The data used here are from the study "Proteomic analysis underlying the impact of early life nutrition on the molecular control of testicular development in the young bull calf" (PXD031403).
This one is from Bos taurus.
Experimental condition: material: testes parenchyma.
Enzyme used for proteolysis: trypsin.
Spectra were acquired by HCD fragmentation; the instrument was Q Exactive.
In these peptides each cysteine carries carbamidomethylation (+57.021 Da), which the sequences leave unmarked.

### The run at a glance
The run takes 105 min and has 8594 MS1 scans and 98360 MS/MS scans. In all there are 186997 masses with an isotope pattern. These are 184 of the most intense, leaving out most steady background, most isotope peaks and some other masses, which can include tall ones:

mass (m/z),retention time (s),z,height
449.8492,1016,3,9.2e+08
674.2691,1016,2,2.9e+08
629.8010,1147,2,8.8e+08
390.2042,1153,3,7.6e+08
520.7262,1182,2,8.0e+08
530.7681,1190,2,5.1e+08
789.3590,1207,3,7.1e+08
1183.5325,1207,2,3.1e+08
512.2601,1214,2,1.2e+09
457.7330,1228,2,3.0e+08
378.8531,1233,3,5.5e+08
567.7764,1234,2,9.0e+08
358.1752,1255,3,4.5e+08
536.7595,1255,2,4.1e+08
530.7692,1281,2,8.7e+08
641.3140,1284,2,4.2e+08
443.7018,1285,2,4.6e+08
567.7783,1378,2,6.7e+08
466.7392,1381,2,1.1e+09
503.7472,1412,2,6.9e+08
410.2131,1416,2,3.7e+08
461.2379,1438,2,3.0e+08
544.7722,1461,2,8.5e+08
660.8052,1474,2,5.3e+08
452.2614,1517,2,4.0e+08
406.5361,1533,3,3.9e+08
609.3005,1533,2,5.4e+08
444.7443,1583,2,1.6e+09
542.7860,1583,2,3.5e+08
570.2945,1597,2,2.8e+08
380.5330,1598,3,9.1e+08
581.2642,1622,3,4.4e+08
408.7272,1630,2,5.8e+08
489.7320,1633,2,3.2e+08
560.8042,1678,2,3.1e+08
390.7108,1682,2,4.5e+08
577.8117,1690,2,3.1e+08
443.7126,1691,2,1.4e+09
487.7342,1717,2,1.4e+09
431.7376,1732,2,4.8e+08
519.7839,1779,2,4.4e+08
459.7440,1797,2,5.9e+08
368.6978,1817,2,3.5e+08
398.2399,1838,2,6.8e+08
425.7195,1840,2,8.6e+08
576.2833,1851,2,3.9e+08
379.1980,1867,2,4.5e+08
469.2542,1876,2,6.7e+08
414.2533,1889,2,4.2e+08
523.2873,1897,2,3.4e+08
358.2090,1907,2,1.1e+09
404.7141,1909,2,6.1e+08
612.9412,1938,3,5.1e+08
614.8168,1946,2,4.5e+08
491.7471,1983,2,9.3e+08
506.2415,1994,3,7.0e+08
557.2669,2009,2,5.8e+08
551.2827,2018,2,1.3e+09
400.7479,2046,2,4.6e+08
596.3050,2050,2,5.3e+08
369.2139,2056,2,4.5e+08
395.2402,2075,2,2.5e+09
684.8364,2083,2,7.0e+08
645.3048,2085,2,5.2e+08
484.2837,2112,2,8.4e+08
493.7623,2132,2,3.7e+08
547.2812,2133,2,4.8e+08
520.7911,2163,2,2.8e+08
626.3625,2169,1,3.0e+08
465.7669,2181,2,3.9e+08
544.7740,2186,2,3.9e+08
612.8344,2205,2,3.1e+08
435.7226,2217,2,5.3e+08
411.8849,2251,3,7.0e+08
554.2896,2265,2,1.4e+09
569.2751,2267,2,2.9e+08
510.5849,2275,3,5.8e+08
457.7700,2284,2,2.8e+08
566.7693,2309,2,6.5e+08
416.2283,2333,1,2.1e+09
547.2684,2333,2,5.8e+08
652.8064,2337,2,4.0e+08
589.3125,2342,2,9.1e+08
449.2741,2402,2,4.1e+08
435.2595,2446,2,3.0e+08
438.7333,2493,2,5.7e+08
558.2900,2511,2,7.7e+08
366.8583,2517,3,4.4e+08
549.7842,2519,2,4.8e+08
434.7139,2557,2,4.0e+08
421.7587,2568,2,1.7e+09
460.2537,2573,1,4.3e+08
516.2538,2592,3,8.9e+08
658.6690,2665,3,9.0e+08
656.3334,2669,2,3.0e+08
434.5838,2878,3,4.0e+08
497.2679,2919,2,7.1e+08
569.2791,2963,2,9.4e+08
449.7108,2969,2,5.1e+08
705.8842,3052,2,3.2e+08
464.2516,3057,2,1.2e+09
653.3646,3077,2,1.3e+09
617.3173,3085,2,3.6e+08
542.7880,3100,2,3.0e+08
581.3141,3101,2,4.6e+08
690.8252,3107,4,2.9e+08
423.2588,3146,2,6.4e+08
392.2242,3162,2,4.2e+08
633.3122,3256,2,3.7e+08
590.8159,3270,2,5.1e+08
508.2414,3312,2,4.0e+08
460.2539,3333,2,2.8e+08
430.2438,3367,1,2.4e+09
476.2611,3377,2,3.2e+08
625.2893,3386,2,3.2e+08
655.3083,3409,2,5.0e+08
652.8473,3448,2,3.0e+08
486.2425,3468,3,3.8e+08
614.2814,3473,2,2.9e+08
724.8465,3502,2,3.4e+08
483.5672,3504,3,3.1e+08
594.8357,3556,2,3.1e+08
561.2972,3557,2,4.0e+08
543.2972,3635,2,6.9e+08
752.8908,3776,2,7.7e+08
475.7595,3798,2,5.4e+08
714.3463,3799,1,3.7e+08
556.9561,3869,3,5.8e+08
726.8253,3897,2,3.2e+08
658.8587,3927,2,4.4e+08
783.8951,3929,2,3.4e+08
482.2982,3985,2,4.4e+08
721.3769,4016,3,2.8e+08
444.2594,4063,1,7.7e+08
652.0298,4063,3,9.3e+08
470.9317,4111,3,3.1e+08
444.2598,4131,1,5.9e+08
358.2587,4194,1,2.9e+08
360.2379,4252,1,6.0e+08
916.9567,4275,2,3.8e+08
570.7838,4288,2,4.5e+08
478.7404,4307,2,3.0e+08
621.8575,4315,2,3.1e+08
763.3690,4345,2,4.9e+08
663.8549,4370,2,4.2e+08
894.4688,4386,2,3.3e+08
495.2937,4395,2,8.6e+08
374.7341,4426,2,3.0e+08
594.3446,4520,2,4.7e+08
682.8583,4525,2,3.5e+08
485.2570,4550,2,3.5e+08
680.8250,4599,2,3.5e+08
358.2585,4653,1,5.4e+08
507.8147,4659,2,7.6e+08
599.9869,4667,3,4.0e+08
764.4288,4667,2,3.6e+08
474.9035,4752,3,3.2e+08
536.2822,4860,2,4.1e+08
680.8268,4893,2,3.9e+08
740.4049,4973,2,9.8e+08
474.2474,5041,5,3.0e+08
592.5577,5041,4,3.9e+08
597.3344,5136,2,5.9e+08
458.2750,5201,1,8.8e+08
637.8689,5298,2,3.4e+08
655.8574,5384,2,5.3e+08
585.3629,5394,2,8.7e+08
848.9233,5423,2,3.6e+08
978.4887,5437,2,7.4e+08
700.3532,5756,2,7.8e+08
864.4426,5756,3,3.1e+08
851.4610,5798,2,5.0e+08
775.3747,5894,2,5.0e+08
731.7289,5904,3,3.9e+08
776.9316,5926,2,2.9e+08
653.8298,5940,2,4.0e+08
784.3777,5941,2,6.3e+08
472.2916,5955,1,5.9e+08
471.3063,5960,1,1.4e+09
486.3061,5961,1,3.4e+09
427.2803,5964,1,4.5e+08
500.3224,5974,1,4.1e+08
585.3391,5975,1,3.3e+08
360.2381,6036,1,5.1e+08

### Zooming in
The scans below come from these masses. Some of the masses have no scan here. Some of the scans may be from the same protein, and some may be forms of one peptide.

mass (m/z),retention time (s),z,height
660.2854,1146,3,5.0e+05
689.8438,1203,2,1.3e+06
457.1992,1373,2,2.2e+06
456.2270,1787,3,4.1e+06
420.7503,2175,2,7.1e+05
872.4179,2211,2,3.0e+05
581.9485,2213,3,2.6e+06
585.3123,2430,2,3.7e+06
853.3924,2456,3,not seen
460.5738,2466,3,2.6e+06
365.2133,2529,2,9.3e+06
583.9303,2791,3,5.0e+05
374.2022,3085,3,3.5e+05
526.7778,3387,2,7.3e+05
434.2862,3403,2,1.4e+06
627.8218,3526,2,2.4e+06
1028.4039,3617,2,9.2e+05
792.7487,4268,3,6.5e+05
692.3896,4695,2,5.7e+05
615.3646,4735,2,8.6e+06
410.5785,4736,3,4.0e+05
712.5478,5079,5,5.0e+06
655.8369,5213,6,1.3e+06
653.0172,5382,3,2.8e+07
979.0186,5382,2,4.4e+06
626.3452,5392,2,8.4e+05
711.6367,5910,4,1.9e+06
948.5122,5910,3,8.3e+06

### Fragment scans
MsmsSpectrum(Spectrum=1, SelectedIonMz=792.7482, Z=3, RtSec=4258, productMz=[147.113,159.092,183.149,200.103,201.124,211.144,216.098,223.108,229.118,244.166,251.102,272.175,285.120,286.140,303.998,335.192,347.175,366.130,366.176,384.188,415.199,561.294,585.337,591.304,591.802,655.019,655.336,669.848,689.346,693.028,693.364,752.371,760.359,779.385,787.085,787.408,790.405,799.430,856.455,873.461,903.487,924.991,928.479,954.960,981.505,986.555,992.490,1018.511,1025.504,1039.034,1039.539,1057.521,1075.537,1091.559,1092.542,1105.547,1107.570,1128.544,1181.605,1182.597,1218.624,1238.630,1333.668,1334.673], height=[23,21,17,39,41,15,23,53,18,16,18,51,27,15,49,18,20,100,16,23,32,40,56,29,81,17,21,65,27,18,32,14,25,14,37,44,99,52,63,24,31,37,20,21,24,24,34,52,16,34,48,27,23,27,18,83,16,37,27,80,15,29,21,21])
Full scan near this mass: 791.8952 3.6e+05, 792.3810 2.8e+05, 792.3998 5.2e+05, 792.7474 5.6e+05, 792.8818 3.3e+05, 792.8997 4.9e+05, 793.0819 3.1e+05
Ions assigned: 147.11 y1; 335.19 y3; 561.29 y5; 986.56 y9; 799.43 y15^2; 856.46 y16^2; 924.99 y17^2; 981.51 y18^2; 1039.03 y19^2; 693.03 y19^3; 415.20 b3; 779.39 b6; 752.37 b13^2; 272.18 a2; 787.09 p-17^3; 366.18 internal DIH; 384.19 internal NPAT; 159.09 Imm-W; 693.36 y19^3 13C; 1039.54 y19^2 13C
Proposed peptide: WIDIHNPATNEVIGRVPESTK
Reliability: very high, 99%

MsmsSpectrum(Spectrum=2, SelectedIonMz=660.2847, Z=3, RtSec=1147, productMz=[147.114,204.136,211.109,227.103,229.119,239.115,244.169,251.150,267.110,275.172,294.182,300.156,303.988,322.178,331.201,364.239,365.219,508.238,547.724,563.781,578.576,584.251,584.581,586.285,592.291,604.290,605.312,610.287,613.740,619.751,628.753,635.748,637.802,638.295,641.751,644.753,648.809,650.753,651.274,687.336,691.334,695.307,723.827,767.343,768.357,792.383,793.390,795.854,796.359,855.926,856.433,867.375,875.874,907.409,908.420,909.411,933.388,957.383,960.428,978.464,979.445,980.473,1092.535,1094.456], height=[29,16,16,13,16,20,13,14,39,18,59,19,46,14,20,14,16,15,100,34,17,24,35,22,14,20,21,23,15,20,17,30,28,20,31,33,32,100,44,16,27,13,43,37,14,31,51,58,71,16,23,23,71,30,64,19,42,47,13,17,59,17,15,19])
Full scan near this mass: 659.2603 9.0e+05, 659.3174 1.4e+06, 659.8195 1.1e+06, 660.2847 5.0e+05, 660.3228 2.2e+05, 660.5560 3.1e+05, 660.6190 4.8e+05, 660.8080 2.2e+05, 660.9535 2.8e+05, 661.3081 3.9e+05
Ions assigned: 147.11 y1; 244.17 y2; 331.20 y3; 604.29 y6; 960.43 y10; 637.80 y13^2; 695.31 y14^2; 723.83 y15^2; 767.34 y16^2; 795.85 y17^2; 875.87 y18^2; 584.25 y18^3; 933.39 y19^2; 229.12 b2; 586.29 y6-18; 211.11 b2-18; 584.58 y18^3 13C; 796.36 y17^2 13C
Proposed peptide: LDCGSGDASRPGSDSADSPK
Reliability: very high, 99%

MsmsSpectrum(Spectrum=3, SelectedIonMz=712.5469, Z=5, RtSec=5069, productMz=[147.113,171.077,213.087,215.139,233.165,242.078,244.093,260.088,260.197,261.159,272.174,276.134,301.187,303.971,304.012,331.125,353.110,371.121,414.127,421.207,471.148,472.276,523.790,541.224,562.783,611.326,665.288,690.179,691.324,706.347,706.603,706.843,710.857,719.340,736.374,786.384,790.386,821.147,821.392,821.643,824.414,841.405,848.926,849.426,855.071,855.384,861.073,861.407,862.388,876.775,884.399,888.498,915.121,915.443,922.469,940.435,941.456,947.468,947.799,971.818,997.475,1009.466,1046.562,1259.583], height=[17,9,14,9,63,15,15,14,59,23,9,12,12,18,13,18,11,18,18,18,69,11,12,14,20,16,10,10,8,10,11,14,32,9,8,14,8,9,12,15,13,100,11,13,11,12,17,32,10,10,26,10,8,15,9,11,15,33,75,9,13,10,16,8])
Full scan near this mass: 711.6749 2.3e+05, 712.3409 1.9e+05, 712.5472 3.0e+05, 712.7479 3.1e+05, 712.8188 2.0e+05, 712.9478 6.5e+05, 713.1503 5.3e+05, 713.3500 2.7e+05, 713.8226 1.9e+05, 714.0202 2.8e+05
Ions assigned: 147.11 y1; 260.20 y2; 472.28 y4; 884.40 y7; 997.48 y8; 940.44 y16^2; 786.38 y20^3; 876.78 y23^3; 915.12 y24^3; 947.47 y25^3; 261.16 b2; 719.34 b7; 706.35 y6-18; 233.17 a2; 242.08 internal DSG-18; 260.09 internal DSG; 331.13 internal QDS; 947.80 y25^3 13C
Proposed peptide: LFQDSGAPDGTLNIIHGQHEAVNFICDHPDIK
Reliability: high, 90%

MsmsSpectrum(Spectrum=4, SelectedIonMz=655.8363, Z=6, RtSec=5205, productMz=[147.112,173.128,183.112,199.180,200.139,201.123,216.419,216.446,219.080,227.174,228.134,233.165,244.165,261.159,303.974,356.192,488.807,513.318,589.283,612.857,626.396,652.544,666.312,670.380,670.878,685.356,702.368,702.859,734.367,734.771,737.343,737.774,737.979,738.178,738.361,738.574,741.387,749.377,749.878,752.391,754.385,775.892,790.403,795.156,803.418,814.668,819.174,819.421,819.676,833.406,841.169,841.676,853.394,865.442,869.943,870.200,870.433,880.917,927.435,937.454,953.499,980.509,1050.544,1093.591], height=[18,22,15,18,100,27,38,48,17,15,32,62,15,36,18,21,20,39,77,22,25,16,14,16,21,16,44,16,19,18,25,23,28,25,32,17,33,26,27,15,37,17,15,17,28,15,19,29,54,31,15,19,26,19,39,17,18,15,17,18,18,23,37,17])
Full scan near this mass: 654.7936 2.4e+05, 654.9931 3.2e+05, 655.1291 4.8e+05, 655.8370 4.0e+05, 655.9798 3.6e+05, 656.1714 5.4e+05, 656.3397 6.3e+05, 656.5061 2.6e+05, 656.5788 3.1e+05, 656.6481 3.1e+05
Ions assigned: 147.11 y1; 488.81 y9^2; 612.86 y11^2; 670.38 y12^2; 228.13 b2; 356.19 b3; 754.39 b7; 737.34 b7-17; 200.14 a2; 670.88 y12^2 13C
Proposed peptide: NIQVDSPYEISRGPDELHYTYLDTFGRPVIVAHK
Reliability: low, 60%

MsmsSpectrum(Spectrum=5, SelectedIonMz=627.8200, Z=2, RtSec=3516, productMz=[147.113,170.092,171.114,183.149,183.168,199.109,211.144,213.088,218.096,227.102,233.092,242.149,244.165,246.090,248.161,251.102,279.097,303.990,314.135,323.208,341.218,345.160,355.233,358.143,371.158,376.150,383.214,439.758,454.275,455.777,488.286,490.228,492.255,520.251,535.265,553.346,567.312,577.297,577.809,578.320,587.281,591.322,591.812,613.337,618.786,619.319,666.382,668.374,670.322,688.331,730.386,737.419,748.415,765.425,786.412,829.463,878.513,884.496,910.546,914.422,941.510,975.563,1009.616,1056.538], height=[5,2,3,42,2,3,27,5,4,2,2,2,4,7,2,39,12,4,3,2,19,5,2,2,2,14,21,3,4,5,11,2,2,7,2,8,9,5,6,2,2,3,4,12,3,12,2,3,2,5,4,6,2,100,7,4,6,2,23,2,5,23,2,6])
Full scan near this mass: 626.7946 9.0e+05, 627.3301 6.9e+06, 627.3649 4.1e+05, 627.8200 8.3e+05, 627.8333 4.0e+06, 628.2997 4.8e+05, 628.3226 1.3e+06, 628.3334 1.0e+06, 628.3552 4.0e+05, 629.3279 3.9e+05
Ions assigned: 147.11 y1; 244.17 y2; 341.22 y3; 567.31 y5; 666.38 y6; 737.42 y7; 884.50 y8; 941.51 y9; 1056.54 y10; 577.30 y11^2; 199.11 b2; 314.14 b3; 371.16 b4; 688.33 b7; 914.42 b9; 323.21 y3-18; 670.32 b7-18; 171.11 a2
Proposed peptide: TPDGFAVPEPPK
Reliability: very high, 99%

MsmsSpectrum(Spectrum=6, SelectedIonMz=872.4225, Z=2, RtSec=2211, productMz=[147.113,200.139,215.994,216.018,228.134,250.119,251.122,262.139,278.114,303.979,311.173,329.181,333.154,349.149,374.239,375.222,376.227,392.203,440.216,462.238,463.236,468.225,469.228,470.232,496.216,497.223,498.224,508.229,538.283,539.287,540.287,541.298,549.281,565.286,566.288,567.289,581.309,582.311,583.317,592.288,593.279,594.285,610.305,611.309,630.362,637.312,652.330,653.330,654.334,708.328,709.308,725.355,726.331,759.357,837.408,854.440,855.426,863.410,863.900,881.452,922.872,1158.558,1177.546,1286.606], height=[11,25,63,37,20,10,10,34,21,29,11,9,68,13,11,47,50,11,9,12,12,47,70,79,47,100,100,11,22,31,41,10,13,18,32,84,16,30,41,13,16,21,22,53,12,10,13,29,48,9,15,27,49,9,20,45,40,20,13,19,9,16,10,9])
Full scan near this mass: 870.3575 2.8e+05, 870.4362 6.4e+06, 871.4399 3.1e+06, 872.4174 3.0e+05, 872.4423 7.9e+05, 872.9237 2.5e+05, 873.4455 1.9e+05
Ions assigned: 147.11 y1; 470.23 y4; 567.29 y5; 881.45 y8; 1158.56 y10; 1286.61 y11; 708.33 y12^2; 228.13 b2; 329.18 b3; 1177.55 b10; 549.28 y5-18; 311.17 b3-18; 440.22 b4-18; 200.14 a2; 863.41 p-18^2; 863.90 p-17^2
Proposed peptide: NLTEQNYSNIPHEGK
Reliability: very high, 99%

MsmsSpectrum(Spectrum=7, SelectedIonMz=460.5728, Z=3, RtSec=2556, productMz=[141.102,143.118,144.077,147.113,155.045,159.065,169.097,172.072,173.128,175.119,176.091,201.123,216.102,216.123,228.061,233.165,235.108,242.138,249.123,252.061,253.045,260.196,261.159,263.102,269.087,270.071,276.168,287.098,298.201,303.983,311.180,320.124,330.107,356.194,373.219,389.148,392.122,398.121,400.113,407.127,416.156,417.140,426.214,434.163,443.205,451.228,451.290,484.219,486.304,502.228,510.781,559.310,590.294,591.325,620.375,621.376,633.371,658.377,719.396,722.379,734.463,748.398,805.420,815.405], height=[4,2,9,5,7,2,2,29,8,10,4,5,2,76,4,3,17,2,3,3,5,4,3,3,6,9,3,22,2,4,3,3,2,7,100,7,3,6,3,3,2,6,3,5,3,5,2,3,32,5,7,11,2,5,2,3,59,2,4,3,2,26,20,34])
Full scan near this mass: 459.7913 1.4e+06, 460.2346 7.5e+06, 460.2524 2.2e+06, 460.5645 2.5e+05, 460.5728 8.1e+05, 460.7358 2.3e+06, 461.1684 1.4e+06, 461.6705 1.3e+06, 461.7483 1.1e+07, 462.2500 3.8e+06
Ions assigned: 147.11 y1; 356.19 b4; 143.12 a2
Proposed peptide: VAQGVHDGVNQAGK
Reliability: very low, 25%
Apparently also in the isolation window: NGDFLPTR, charge 2, m/z 460.24; its peaks: 172.07 b2; 175.12 y1; 276.17 y2; 287.10 b3; 373.22 y3; 486.30 y4; 633.37 y5; 748.40 y6; 805.42 y7

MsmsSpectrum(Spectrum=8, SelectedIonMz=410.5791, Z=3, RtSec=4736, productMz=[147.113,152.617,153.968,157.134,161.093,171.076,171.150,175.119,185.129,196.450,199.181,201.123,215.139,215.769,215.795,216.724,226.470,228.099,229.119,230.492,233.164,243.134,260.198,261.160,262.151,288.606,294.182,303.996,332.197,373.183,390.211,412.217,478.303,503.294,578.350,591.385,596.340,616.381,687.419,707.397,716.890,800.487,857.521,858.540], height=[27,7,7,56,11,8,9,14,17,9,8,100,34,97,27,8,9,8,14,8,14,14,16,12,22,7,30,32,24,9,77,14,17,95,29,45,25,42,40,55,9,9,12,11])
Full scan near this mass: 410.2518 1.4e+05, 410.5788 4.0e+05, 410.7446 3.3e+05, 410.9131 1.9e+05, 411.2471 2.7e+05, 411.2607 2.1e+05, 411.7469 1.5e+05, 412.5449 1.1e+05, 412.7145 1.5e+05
Ions assigned: 175.12 y1; 262.15 y2; 390.21 y3; 503.29 y4; 616.38 y5; 687.42 y6; 857.52 y8; 185.13 b2; 373.18 y3-17; 412.22 b5-18; 596.34 b7-18; 157.13 a2
Proposed peptide: ALTSGLALLQSR
Reliability: very high, 99%

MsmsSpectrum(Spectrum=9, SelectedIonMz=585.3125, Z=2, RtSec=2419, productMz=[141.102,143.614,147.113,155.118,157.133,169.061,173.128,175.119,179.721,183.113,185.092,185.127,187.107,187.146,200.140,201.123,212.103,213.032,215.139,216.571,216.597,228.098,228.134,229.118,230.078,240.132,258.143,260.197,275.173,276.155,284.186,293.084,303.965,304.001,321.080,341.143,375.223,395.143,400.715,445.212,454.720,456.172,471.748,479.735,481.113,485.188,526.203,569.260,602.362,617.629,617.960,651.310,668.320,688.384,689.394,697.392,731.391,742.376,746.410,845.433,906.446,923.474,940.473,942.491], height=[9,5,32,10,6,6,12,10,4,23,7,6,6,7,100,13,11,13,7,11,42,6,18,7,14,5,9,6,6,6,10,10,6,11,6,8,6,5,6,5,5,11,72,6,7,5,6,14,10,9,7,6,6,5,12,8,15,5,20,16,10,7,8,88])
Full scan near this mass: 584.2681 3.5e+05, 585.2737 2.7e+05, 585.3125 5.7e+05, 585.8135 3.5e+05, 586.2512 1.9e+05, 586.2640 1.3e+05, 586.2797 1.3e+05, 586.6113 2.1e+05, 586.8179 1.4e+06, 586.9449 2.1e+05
Ions assigned: 147.11 y1; 275.17 y2; 731.39 y6; 845.43 y7; 942.49 y8; 471.75 y8^2; 228.13 b2; 258.14 y2-17; 200.14 a2; 201.12 internal DI-28; 212.10 internal PN; 229.12 internal DI; 341.14 internal PNE; 456.17 internal PNED; 569.26 internal PNEDI; 668.32 internal PNEDIV
Proposed peptide: NLPNEDIVQK
Reliability: very high, 99%
Apparently also in the isolation window: FDCGSGTGVLR, charge 2, m/z 584.78; its peaks: 175.12 y1; 602.36 y6; 689.39 y7; 746.41 y8; 906.45 y9

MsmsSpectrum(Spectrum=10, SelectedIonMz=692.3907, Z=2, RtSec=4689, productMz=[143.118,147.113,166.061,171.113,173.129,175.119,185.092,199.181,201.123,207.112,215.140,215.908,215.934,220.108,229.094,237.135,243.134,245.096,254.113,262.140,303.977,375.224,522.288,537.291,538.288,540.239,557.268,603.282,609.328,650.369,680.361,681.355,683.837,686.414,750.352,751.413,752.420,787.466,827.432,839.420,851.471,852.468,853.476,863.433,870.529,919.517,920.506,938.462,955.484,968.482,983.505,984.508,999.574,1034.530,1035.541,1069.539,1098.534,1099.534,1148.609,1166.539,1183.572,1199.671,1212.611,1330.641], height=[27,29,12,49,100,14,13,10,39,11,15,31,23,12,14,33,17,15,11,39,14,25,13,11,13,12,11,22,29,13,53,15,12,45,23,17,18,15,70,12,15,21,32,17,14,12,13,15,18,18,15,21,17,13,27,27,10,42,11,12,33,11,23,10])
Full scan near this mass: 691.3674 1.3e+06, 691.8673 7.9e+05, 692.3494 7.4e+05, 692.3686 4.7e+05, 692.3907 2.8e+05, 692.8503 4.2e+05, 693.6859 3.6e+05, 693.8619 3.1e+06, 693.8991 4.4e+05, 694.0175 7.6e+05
Ions assigned: 147.11 y1; 686.41 y6; 870.53 y8; 999.57 y9; 185.09 b2; 254.11 b3-18; 680.36 b7-18
Proposed peptide: PSSIEAIPSIIEK
Reliability: moderate, 70%

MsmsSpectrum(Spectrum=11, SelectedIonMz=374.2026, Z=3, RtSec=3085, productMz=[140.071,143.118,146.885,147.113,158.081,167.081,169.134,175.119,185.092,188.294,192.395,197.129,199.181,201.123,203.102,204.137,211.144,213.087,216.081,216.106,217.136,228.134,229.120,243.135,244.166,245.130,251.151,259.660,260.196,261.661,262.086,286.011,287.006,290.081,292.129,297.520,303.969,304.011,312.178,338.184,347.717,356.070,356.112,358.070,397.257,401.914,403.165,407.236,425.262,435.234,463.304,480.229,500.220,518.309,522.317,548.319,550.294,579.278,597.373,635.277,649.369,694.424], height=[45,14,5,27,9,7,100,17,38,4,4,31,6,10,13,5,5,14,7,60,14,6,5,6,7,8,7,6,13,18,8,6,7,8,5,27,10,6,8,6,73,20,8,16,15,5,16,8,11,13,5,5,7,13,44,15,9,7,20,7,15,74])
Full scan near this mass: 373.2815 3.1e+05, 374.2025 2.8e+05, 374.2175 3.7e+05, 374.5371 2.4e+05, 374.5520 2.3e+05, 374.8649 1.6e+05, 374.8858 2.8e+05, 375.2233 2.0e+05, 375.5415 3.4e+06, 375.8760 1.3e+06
Ions assigned: 175.12 y1; 312.18 y2; 425.26 y3; 522.32 y4; 261.66 y4^2; 290.08 b2; 403.17 b3; 500.22 b4; 262.09 a2
Proposed peptide: CELPVPLHR
Reliability: high, 90%

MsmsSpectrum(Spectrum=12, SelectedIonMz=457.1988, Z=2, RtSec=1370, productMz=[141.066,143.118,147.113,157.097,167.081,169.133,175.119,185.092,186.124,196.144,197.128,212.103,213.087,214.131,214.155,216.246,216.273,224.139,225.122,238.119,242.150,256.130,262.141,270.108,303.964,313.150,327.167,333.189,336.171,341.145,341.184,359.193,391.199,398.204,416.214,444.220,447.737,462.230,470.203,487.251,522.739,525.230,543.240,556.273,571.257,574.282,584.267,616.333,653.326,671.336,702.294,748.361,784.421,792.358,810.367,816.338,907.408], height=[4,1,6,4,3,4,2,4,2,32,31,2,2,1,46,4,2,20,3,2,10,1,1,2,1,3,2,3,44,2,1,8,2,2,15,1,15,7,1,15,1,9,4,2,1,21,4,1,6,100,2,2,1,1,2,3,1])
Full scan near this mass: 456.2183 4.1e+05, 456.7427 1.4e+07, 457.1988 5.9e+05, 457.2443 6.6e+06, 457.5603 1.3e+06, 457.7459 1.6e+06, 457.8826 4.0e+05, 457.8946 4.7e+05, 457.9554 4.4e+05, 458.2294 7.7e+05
Ions assigned: 147.11 y1; 470.20 y3; 571.26 y4; 702.29 y5; 816.34 y6; 212.10 b2
Proposed peptide: PNMTCYK
Reliability: moderate, 75%

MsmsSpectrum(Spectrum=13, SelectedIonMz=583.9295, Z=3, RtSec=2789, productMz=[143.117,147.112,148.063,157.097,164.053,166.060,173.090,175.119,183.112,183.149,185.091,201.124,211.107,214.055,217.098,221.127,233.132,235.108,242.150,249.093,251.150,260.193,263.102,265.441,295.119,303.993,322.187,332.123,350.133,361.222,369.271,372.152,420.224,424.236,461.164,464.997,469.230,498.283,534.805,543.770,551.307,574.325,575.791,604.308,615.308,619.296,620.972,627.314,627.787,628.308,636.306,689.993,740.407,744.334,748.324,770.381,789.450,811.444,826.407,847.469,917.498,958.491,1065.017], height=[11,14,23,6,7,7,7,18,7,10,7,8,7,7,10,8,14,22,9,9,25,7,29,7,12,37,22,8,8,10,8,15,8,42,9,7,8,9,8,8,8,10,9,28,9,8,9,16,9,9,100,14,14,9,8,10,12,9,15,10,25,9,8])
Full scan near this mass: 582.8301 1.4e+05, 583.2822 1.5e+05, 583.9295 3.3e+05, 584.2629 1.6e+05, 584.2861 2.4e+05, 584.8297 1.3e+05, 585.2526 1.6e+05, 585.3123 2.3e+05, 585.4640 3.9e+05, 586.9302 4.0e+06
Ions assigned: 175.12 y1; 361.22 y3; 498.28 y4; 627.31 y5; 740.41 y6; 811.44 y7; 958.49 y8; 636.31 y11^2; 744.33 y13^2; 263.10 b2; 350.13 b3; 604.31 y11-64^2; 627.79 y11-17^2; 332.12 b3-18; 461.16 b4-18; 235.11 a2
Proposed peptide: FDSEPSEM(ox)ALEHSVR
Reliability: very high, 99%

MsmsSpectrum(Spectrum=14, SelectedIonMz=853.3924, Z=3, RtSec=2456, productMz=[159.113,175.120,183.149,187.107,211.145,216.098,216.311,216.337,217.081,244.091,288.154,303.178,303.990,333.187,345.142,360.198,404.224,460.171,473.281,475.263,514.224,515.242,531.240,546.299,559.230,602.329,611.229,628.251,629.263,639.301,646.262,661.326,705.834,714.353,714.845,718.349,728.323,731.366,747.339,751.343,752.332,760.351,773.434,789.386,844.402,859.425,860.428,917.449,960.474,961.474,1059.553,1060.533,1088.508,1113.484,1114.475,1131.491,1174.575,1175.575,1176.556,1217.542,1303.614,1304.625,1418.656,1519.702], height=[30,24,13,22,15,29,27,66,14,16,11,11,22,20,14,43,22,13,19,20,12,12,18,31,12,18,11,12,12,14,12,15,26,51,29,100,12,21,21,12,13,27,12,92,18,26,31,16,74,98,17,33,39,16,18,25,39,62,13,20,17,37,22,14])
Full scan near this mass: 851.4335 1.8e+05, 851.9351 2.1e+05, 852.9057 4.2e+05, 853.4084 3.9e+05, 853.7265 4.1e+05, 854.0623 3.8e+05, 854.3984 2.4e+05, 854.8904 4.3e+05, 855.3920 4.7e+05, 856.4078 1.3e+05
Ions assigned: 175.12 y1; 333.19 y3; 404.22 y4; 475.26 y5; 546.30 y6; 661.33 y7; 718.35 y8; 789.39 y9; 917.45 y10; 1088.51 y12; 1217.54 y13; 714.35 y15^2; 217.08 b2; 515.24 b5; 1131.49 b11; 705.83 y15-17^2; 1113.48 b11-18; 1114.48 b11-17; 244.09 internal AGD; 345.14 internal ETN
Proposed peptide: SEGQLNGETNTPIEGNQAGDAAASAR
Reliability: very high, 99%

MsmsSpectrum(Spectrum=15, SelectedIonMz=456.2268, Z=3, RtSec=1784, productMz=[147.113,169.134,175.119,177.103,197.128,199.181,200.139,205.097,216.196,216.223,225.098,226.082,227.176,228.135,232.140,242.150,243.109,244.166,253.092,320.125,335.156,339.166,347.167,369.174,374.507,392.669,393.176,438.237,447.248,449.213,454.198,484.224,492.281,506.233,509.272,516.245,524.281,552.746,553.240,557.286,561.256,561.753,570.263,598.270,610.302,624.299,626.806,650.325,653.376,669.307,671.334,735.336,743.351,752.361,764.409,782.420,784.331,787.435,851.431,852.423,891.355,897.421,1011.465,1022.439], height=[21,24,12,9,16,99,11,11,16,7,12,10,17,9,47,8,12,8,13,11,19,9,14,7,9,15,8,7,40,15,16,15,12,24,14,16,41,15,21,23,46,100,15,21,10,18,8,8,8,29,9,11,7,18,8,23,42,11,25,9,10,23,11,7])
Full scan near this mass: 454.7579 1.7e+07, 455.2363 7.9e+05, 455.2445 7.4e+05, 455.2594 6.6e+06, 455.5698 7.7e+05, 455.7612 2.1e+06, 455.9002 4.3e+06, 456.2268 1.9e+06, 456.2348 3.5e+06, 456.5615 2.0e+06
Ions assigned: 147.11 y1; 610.30 y13^2; 205.10 b2; 598.27 b6; 735.34 b7; 752.36 y8-17; 177.10 a2
Proposed peptide: FGQGAHHATGQAGK
Reliability: low, 40%
Apparently also in the isolation window: LIQNLDANHDGR, charge 3, m/z 455.90; its peaks: 175.12 y1; 227.18 b2; 232.14 y2; 347.17 y3; 484.22 y4; 669.31 y6; 784.33 y7; 897.42 y8; 1011.47 y9

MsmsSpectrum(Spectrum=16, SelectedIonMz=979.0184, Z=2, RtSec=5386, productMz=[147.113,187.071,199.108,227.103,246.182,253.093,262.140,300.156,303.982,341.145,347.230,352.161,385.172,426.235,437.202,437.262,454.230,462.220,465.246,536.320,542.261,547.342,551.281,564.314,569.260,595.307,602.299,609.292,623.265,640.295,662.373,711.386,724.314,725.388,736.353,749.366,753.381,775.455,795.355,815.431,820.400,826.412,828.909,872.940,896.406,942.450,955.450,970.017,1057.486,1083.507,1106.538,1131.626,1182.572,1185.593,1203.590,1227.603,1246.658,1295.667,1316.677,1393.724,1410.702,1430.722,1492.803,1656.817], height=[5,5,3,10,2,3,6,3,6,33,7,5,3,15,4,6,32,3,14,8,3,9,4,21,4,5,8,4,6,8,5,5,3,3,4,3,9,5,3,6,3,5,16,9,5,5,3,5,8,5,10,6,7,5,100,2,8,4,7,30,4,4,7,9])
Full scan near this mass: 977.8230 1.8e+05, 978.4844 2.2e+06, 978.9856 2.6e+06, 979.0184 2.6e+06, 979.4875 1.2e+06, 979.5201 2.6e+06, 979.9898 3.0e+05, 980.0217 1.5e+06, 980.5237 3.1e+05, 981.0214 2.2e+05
Ions assigned: 147.11 y1; 246.18 y2; 347.23 y3; 547.34 y5; 662.37 y6; 775.46 y7; 1131.63 y10; 1246.66 y11; 1393.72 y12; 1492.80 y13; 815.43 y14^2; 872.94 y15^2; 465.25 b4; 564.31 b5; 711.39 b6; 826.41 b7; 955.45 b8; 1083.51 b9; 542.26 b9^2; 1182.57 b10; 1295.67 b11; 1410.70 b12; 749.37 b13^2; 536.32 a5; 970.02 p-18^2; 352.16 internal VDH
Proposed peptide: LVDHVFDEQVIDSLTVK
Reliability: very high, 99%
Apparently also in the isolation window: DAIPENLPPLTADFAEDK, charge 2, m/z 978.48; its peaks: 187.07 b2; 262.14 y2; 300.16 b3; 462.22 y4; 609.29 y5; 640.30 b6; 724.31 y6; 753.38 b7; 795.36 y7; 896.41 y8; 1106.54 y10; 1203.59 y11; 1316.68 y12; 1430.72 y13; 1656.82 y15

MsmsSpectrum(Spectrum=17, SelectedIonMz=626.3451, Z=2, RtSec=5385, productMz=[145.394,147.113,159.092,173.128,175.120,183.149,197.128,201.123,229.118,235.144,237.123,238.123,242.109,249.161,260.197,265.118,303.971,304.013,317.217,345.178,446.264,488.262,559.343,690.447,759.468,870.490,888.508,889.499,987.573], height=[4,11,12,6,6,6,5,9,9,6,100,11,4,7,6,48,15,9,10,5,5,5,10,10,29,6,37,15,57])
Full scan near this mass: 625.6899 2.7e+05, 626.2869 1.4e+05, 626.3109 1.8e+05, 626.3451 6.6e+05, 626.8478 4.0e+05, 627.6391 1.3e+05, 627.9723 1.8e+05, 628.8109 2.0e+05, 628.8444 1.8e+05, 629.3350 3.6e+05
Ions assigned: 147.11 y1; 260.20 y2; 317.22 y3; 446.26 y4; 559.34 y5; 759.47 y7; 888.51 y8; 987.57 y9; 265.12 b2; 870.49 y8-18; 237.12 a2; 173.13 internal SI-28; 201.12 internal SI; 229.12 internal VE
Proposed peptide: TYVESILEGIK
Reliability: very high, 99%

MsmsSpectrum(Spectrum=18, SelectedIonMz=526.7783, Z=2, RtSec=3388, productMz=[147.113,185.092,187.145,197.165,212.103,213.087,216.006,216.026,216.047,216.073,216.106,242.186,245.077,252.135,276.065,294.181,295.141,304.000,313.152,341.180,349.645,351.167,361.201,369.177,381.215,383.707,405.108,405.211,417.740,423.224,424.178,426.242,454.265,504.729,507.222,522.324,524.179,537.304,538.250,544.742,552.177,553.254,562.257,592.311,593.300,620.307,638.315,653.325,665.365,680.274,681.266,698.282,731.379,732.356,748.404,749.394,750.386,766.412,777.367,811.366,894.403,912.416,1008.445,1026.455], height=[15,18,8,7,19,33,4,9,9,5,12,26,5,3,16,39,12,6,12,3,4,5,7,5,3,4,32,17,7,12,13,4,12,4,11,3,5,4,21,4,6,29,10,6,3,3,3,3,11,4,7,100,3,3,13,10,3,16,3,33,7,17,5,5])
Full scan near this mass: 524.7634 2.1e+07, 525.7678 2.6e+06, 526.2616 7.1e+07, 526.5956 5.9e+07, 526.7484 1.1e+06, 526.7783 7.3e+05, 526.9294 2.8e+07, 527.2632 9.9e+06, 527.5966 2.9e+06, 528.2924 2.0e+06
Ions assigned: 147.11 y1; 294.18 y2; 538.25 y4; 698.28 y5; 349.65 y5^2; 811.37 y6; 242.19 b2; 680.27 y5-18; 405.11 internal CED; 552.18 internal CEDF
Proposed peptide: KLLCEDFK
Reliability: high, 95%

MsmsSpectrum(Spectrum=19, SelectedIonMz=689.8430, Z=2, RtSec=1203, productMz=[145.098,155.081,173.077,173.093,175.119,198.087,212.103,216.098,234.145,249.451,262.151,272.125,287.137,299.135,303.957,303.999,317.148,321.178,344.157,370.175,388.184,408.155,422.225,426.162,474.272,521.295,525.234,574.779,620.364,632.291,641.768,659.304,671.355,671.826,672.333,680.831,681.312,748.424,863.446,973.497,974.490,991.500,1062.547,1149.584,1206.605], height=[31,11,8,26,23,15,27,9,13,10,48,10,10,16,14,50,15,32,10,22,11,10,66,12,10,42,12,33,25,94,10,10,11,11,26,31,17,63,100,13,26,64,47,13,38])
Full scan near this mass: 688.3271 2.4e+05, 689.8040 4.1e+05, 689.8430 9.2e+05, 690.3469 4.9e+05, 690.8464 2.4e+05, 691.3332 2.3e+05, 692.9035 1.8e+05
Ions assigned: 234.15 y2; 321.18 y3; 422.23 y4; 521.30 y5; 620.36 y6; 748.42 y8; 863.45 y9; 1062.55 y11; 1149.58 y12; 1206.61 y13; 173.09 b2; 317.15 b4; 388.18 b5; 973.50 y10-18; 974.49 y10-17; 155.08 b2-18; 212.10 b3-18; 299.14 b4-18; 370.18 b5-18; 145.10 a2; 198.09 internal GSA-18; 216.10 internal GSA; 287.14 internal SAQ; 344.16 internal GSAQ
Proposed peptide: ATGSAQDGAVVTSSK
Reliability: very high, 99%

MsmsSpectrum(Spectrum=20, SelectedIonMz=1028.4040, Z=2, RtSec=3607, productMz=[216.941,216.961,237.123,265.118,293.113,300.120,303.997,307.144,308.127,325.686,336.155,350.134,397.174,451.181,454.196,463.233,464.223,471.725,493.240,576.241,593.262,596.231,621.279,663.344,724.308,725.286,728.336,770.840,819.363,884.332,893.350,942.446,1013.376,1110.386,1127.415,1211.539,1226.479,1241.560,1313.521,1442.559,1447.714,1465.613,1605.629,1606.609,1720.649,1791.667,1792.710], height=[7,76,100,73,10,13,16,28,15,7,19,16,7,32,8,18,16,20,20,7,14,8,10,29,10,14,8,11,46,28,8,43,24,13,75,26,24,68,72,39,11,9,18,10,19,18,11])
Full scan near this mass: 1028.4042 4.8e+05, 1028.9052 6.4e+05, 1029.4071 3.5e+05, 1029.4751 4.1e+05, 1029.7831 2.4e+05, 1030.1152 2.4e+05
Ions assigned: no assignments
Proposed peptide: unidentified

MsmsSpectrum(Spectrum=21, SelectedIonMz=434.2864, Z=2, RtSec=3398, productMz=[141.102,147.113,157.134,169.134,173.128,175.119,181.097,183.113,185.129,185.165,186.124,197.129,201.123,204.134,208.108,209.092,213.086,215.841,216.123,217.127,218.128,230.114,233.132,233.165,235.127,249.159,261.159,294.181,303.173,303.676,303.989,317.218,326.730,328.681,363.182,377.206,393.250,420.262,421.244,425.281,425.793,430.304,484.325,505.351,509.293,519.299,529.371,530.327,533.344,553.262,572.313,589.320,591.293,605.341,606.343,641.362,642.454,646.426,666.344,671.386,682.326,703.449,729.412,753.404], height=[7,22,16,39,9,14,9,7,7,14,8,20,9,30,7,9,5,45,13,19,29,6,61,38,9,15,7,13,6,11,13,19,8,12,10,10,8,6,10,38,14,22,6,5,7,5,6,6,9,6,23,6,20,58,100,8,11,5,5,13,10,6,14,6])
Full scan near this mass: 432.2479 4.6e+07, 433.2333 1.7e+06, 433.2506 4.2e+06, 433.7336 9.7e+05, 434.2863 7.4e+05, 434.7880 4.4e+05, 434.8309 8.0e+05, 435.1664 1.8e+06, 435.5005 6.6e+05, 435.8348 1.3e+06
Ions assigned: 147.11 y1; 204.13 y2; 317.22 y3; 430.30 y4; 529.37 y5; 642.45 y6; 186.12 y2-18; 208.11 b2-18; 209.09 b2-17; 420.26 b4-18; 421.24 b4-17; 533.34 b5-18; 646.43 b6-18; 703.45 b7-18; 425.28 p-18^2
Proposed peptide: QPLVIIGK
Reliability: very high, 99%

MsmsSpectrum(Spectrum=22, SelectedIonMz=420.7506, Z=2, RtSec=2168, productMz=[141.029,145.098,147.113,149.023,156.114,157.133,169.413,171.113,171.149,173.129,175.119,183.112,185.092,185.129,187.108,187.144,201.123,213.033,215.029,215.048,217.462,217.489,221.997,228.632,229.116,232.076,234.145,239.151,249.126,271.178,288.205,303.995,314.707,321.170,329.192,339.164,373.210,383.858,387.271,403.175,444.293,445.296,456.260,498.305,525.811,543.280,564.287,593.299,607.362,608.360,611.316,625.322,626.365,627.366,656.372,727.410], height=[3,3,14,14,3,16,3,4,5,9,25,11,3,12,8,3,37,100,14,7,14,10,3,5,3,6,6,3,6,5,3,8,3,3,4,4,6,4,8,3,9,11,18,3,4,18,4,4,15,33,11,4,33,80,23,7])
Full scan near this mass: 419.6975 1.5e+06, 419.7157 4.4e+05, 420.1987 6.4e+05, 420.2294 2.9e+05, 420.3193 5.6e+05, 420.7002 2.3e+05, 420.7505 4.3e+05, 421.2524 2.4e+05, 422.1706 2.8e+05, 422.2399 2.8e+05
Ions assigned: no assignments
Proposed peptide: no reliable match

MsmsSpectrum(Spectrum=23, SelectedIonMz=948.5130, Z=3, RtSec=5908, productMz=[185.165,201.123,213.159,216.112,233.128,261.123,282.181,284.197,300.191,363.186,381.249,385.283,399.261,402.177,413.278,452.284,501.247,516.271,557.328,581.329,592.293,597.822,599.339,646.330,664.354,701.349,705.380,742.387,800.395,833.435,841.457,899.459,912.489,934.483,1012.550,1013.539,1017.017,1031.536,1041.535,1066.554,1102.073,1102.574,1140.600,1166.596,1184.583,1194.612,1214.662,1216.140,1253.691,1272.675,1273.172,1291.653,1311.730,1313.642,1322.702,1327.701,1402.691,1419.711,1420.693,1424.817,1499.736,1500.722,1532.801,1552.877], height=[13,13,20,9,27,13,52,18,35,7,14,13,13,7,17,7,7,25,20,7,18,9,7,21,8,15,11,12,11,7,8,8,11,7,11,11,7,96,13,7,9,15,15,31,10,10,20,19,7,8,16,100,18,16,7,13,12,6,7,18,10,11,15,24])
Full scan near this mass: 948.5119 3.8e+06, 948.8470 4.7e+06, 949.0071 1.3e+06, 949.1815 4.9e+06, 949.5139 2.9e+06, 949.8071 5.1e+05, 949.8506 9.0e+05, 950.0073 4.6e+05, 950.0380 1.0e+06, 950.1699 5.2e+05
Ions assigned: 363.19 y3; 592.29 y5; 705.38 y6; 833.44 y7; 934.48 y8; 1031.54 y9; 516.27 y9^2; 1194.61 y10; 1291.65 y11; 646.33 y11^2; 1419.71 y12; 1532.80 y13; 1017.02 y17^2; 1066.55 y18^2; 1102.07 y19^2; 1166.60 y20^2; 1216.14 y21^2; 1272.68 y22^2; 201.12 b2; 300.19 b3; 413.28 b4; 1311.73 b12; 1424.82 b13; 1552.88 b14; 1402.69 y12-17; 701.35 y12-18^2; 282.18 b3-18; 597.82 b11-18^2; 385.28 a4; 185.17 internal VI-28; 213.16 internal VI; 233.13 internal PY-28; 261.12 internal PY; 399.26 internal SVIV; 402.18 internal YTH; 501.25 internal VYTH; 1102.57 y19^2 13C; 1273.17 y22^2 13C
Proposed peptide: ISVIVEAVYTHVLQPYPTQITQSEK
Reliability: very high, 99%

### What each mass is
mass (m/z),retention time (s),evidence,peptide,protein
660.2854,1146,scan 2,LDCGSGDASRPGSDSADSPK,ARHGEF12
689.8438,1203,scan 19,ATGSAQDGAVVTSSK,ARHGEF12
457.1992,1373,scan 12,PNMTCYK (uncertain),"ALDH6A1, if the peptide is right"
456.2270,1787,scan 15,FGQGAHHATGQAGK (only a guess),"SBSN, if the peptide is right"
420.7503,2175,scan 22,unassigned,-
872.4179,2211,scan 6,NLTEQNYSNIPHEGK,FAM120A
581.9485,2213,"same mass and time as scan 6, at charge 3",NLTEQNYSNIPHEGK,FAM120A
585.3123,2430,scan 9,NLPNEDIVQK,SON
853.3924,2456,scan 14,SEGQLNGETNTPIEGNQAGDAAASAR,SON
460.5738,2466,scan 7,VAQGVHDGVNQAGK (only a guess),"SBSN, if the peptide is right"
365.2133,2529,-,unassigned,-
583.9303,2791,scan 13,FDSEPSEM(ox)ALEHSVR,SON
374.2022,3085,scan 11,CELPVPLHR,MRPL4
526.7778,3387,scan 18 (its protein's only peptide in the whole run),KLLCEDFK,GGCT (rests on one peptide)
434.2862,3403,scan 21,QPLVIIGK,HACL1
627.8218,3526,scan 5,TPDGFAVPEPPK,DDX42
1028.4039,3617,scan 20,unassigned,-
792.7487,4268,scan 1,WIDIHNPATNEVIGRVPESTK,ALDH6A1
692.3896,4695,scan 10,PSSIEAIPSIIEK (uncertain),"HACL1, if the peptide is right"
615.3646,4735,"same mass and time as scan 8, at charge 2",ALTSGLALLQSR,RPN1
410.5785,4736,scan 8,ALTSGLALLQSR,RPN1
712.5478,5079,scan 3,LFQDSGAPDGTLNIIHGQHEAVNFICDHPDIK,ALDH6A1
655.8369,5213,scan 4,NIQVDSPYEISRGPDELHYTYLDTFGRPVIVAHK (uncertain),"RPN1, if the peptide is right"
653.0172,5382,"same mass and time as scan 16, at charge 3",LVDHVFDEQVIDSLTVK,RPN1
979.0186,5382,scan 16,LVDHVFDEQVIDSLTVK,RPN1
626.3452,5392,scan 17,TYVESILEGIK,MAPDA
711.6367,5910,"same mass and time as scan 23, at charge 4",ISVIVEAVYTHVLQPYPTQITQSEK,RPN1
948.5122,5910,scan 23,ISVIVEAVYTHVLQPYPTQITQSEK,RPN1

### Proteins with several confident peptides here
- Scans 1 and 3: 2 peptides of Methylmalonate-semialdehyde/malonate-semialdehyde dehydrogenase [acylating], mitochondrial (ALDH6A1, Q07536). These scans cover residues 58-78 and 226-257 of its 537 residues. Scan 12 may belong here too.
- Scans 2 and 19: 2 peptides of Rho guanine nucleotide exchange factor 12 (ARHGEF12, A0A3Q1MN47). These scans cover residues 256-270 and 292-311 of its 1544 residues.
- Scans 8, 16 and 23: 3 peptides of Dolichyl-diphosphooligosaccharide--protein glycosyltransferase subunit 1 (RPN1, A0AAA9TFB6). These scans cover residues 222-246, 450-466 and 620-631 of its 702 residues. Scan 4 may belong here too.
- Scans 9, 13 and 14: 3 peptides of Protein SON (SON, F1MYN8). These scans cover residues 29-64 and 156-170 of its 2422 residues.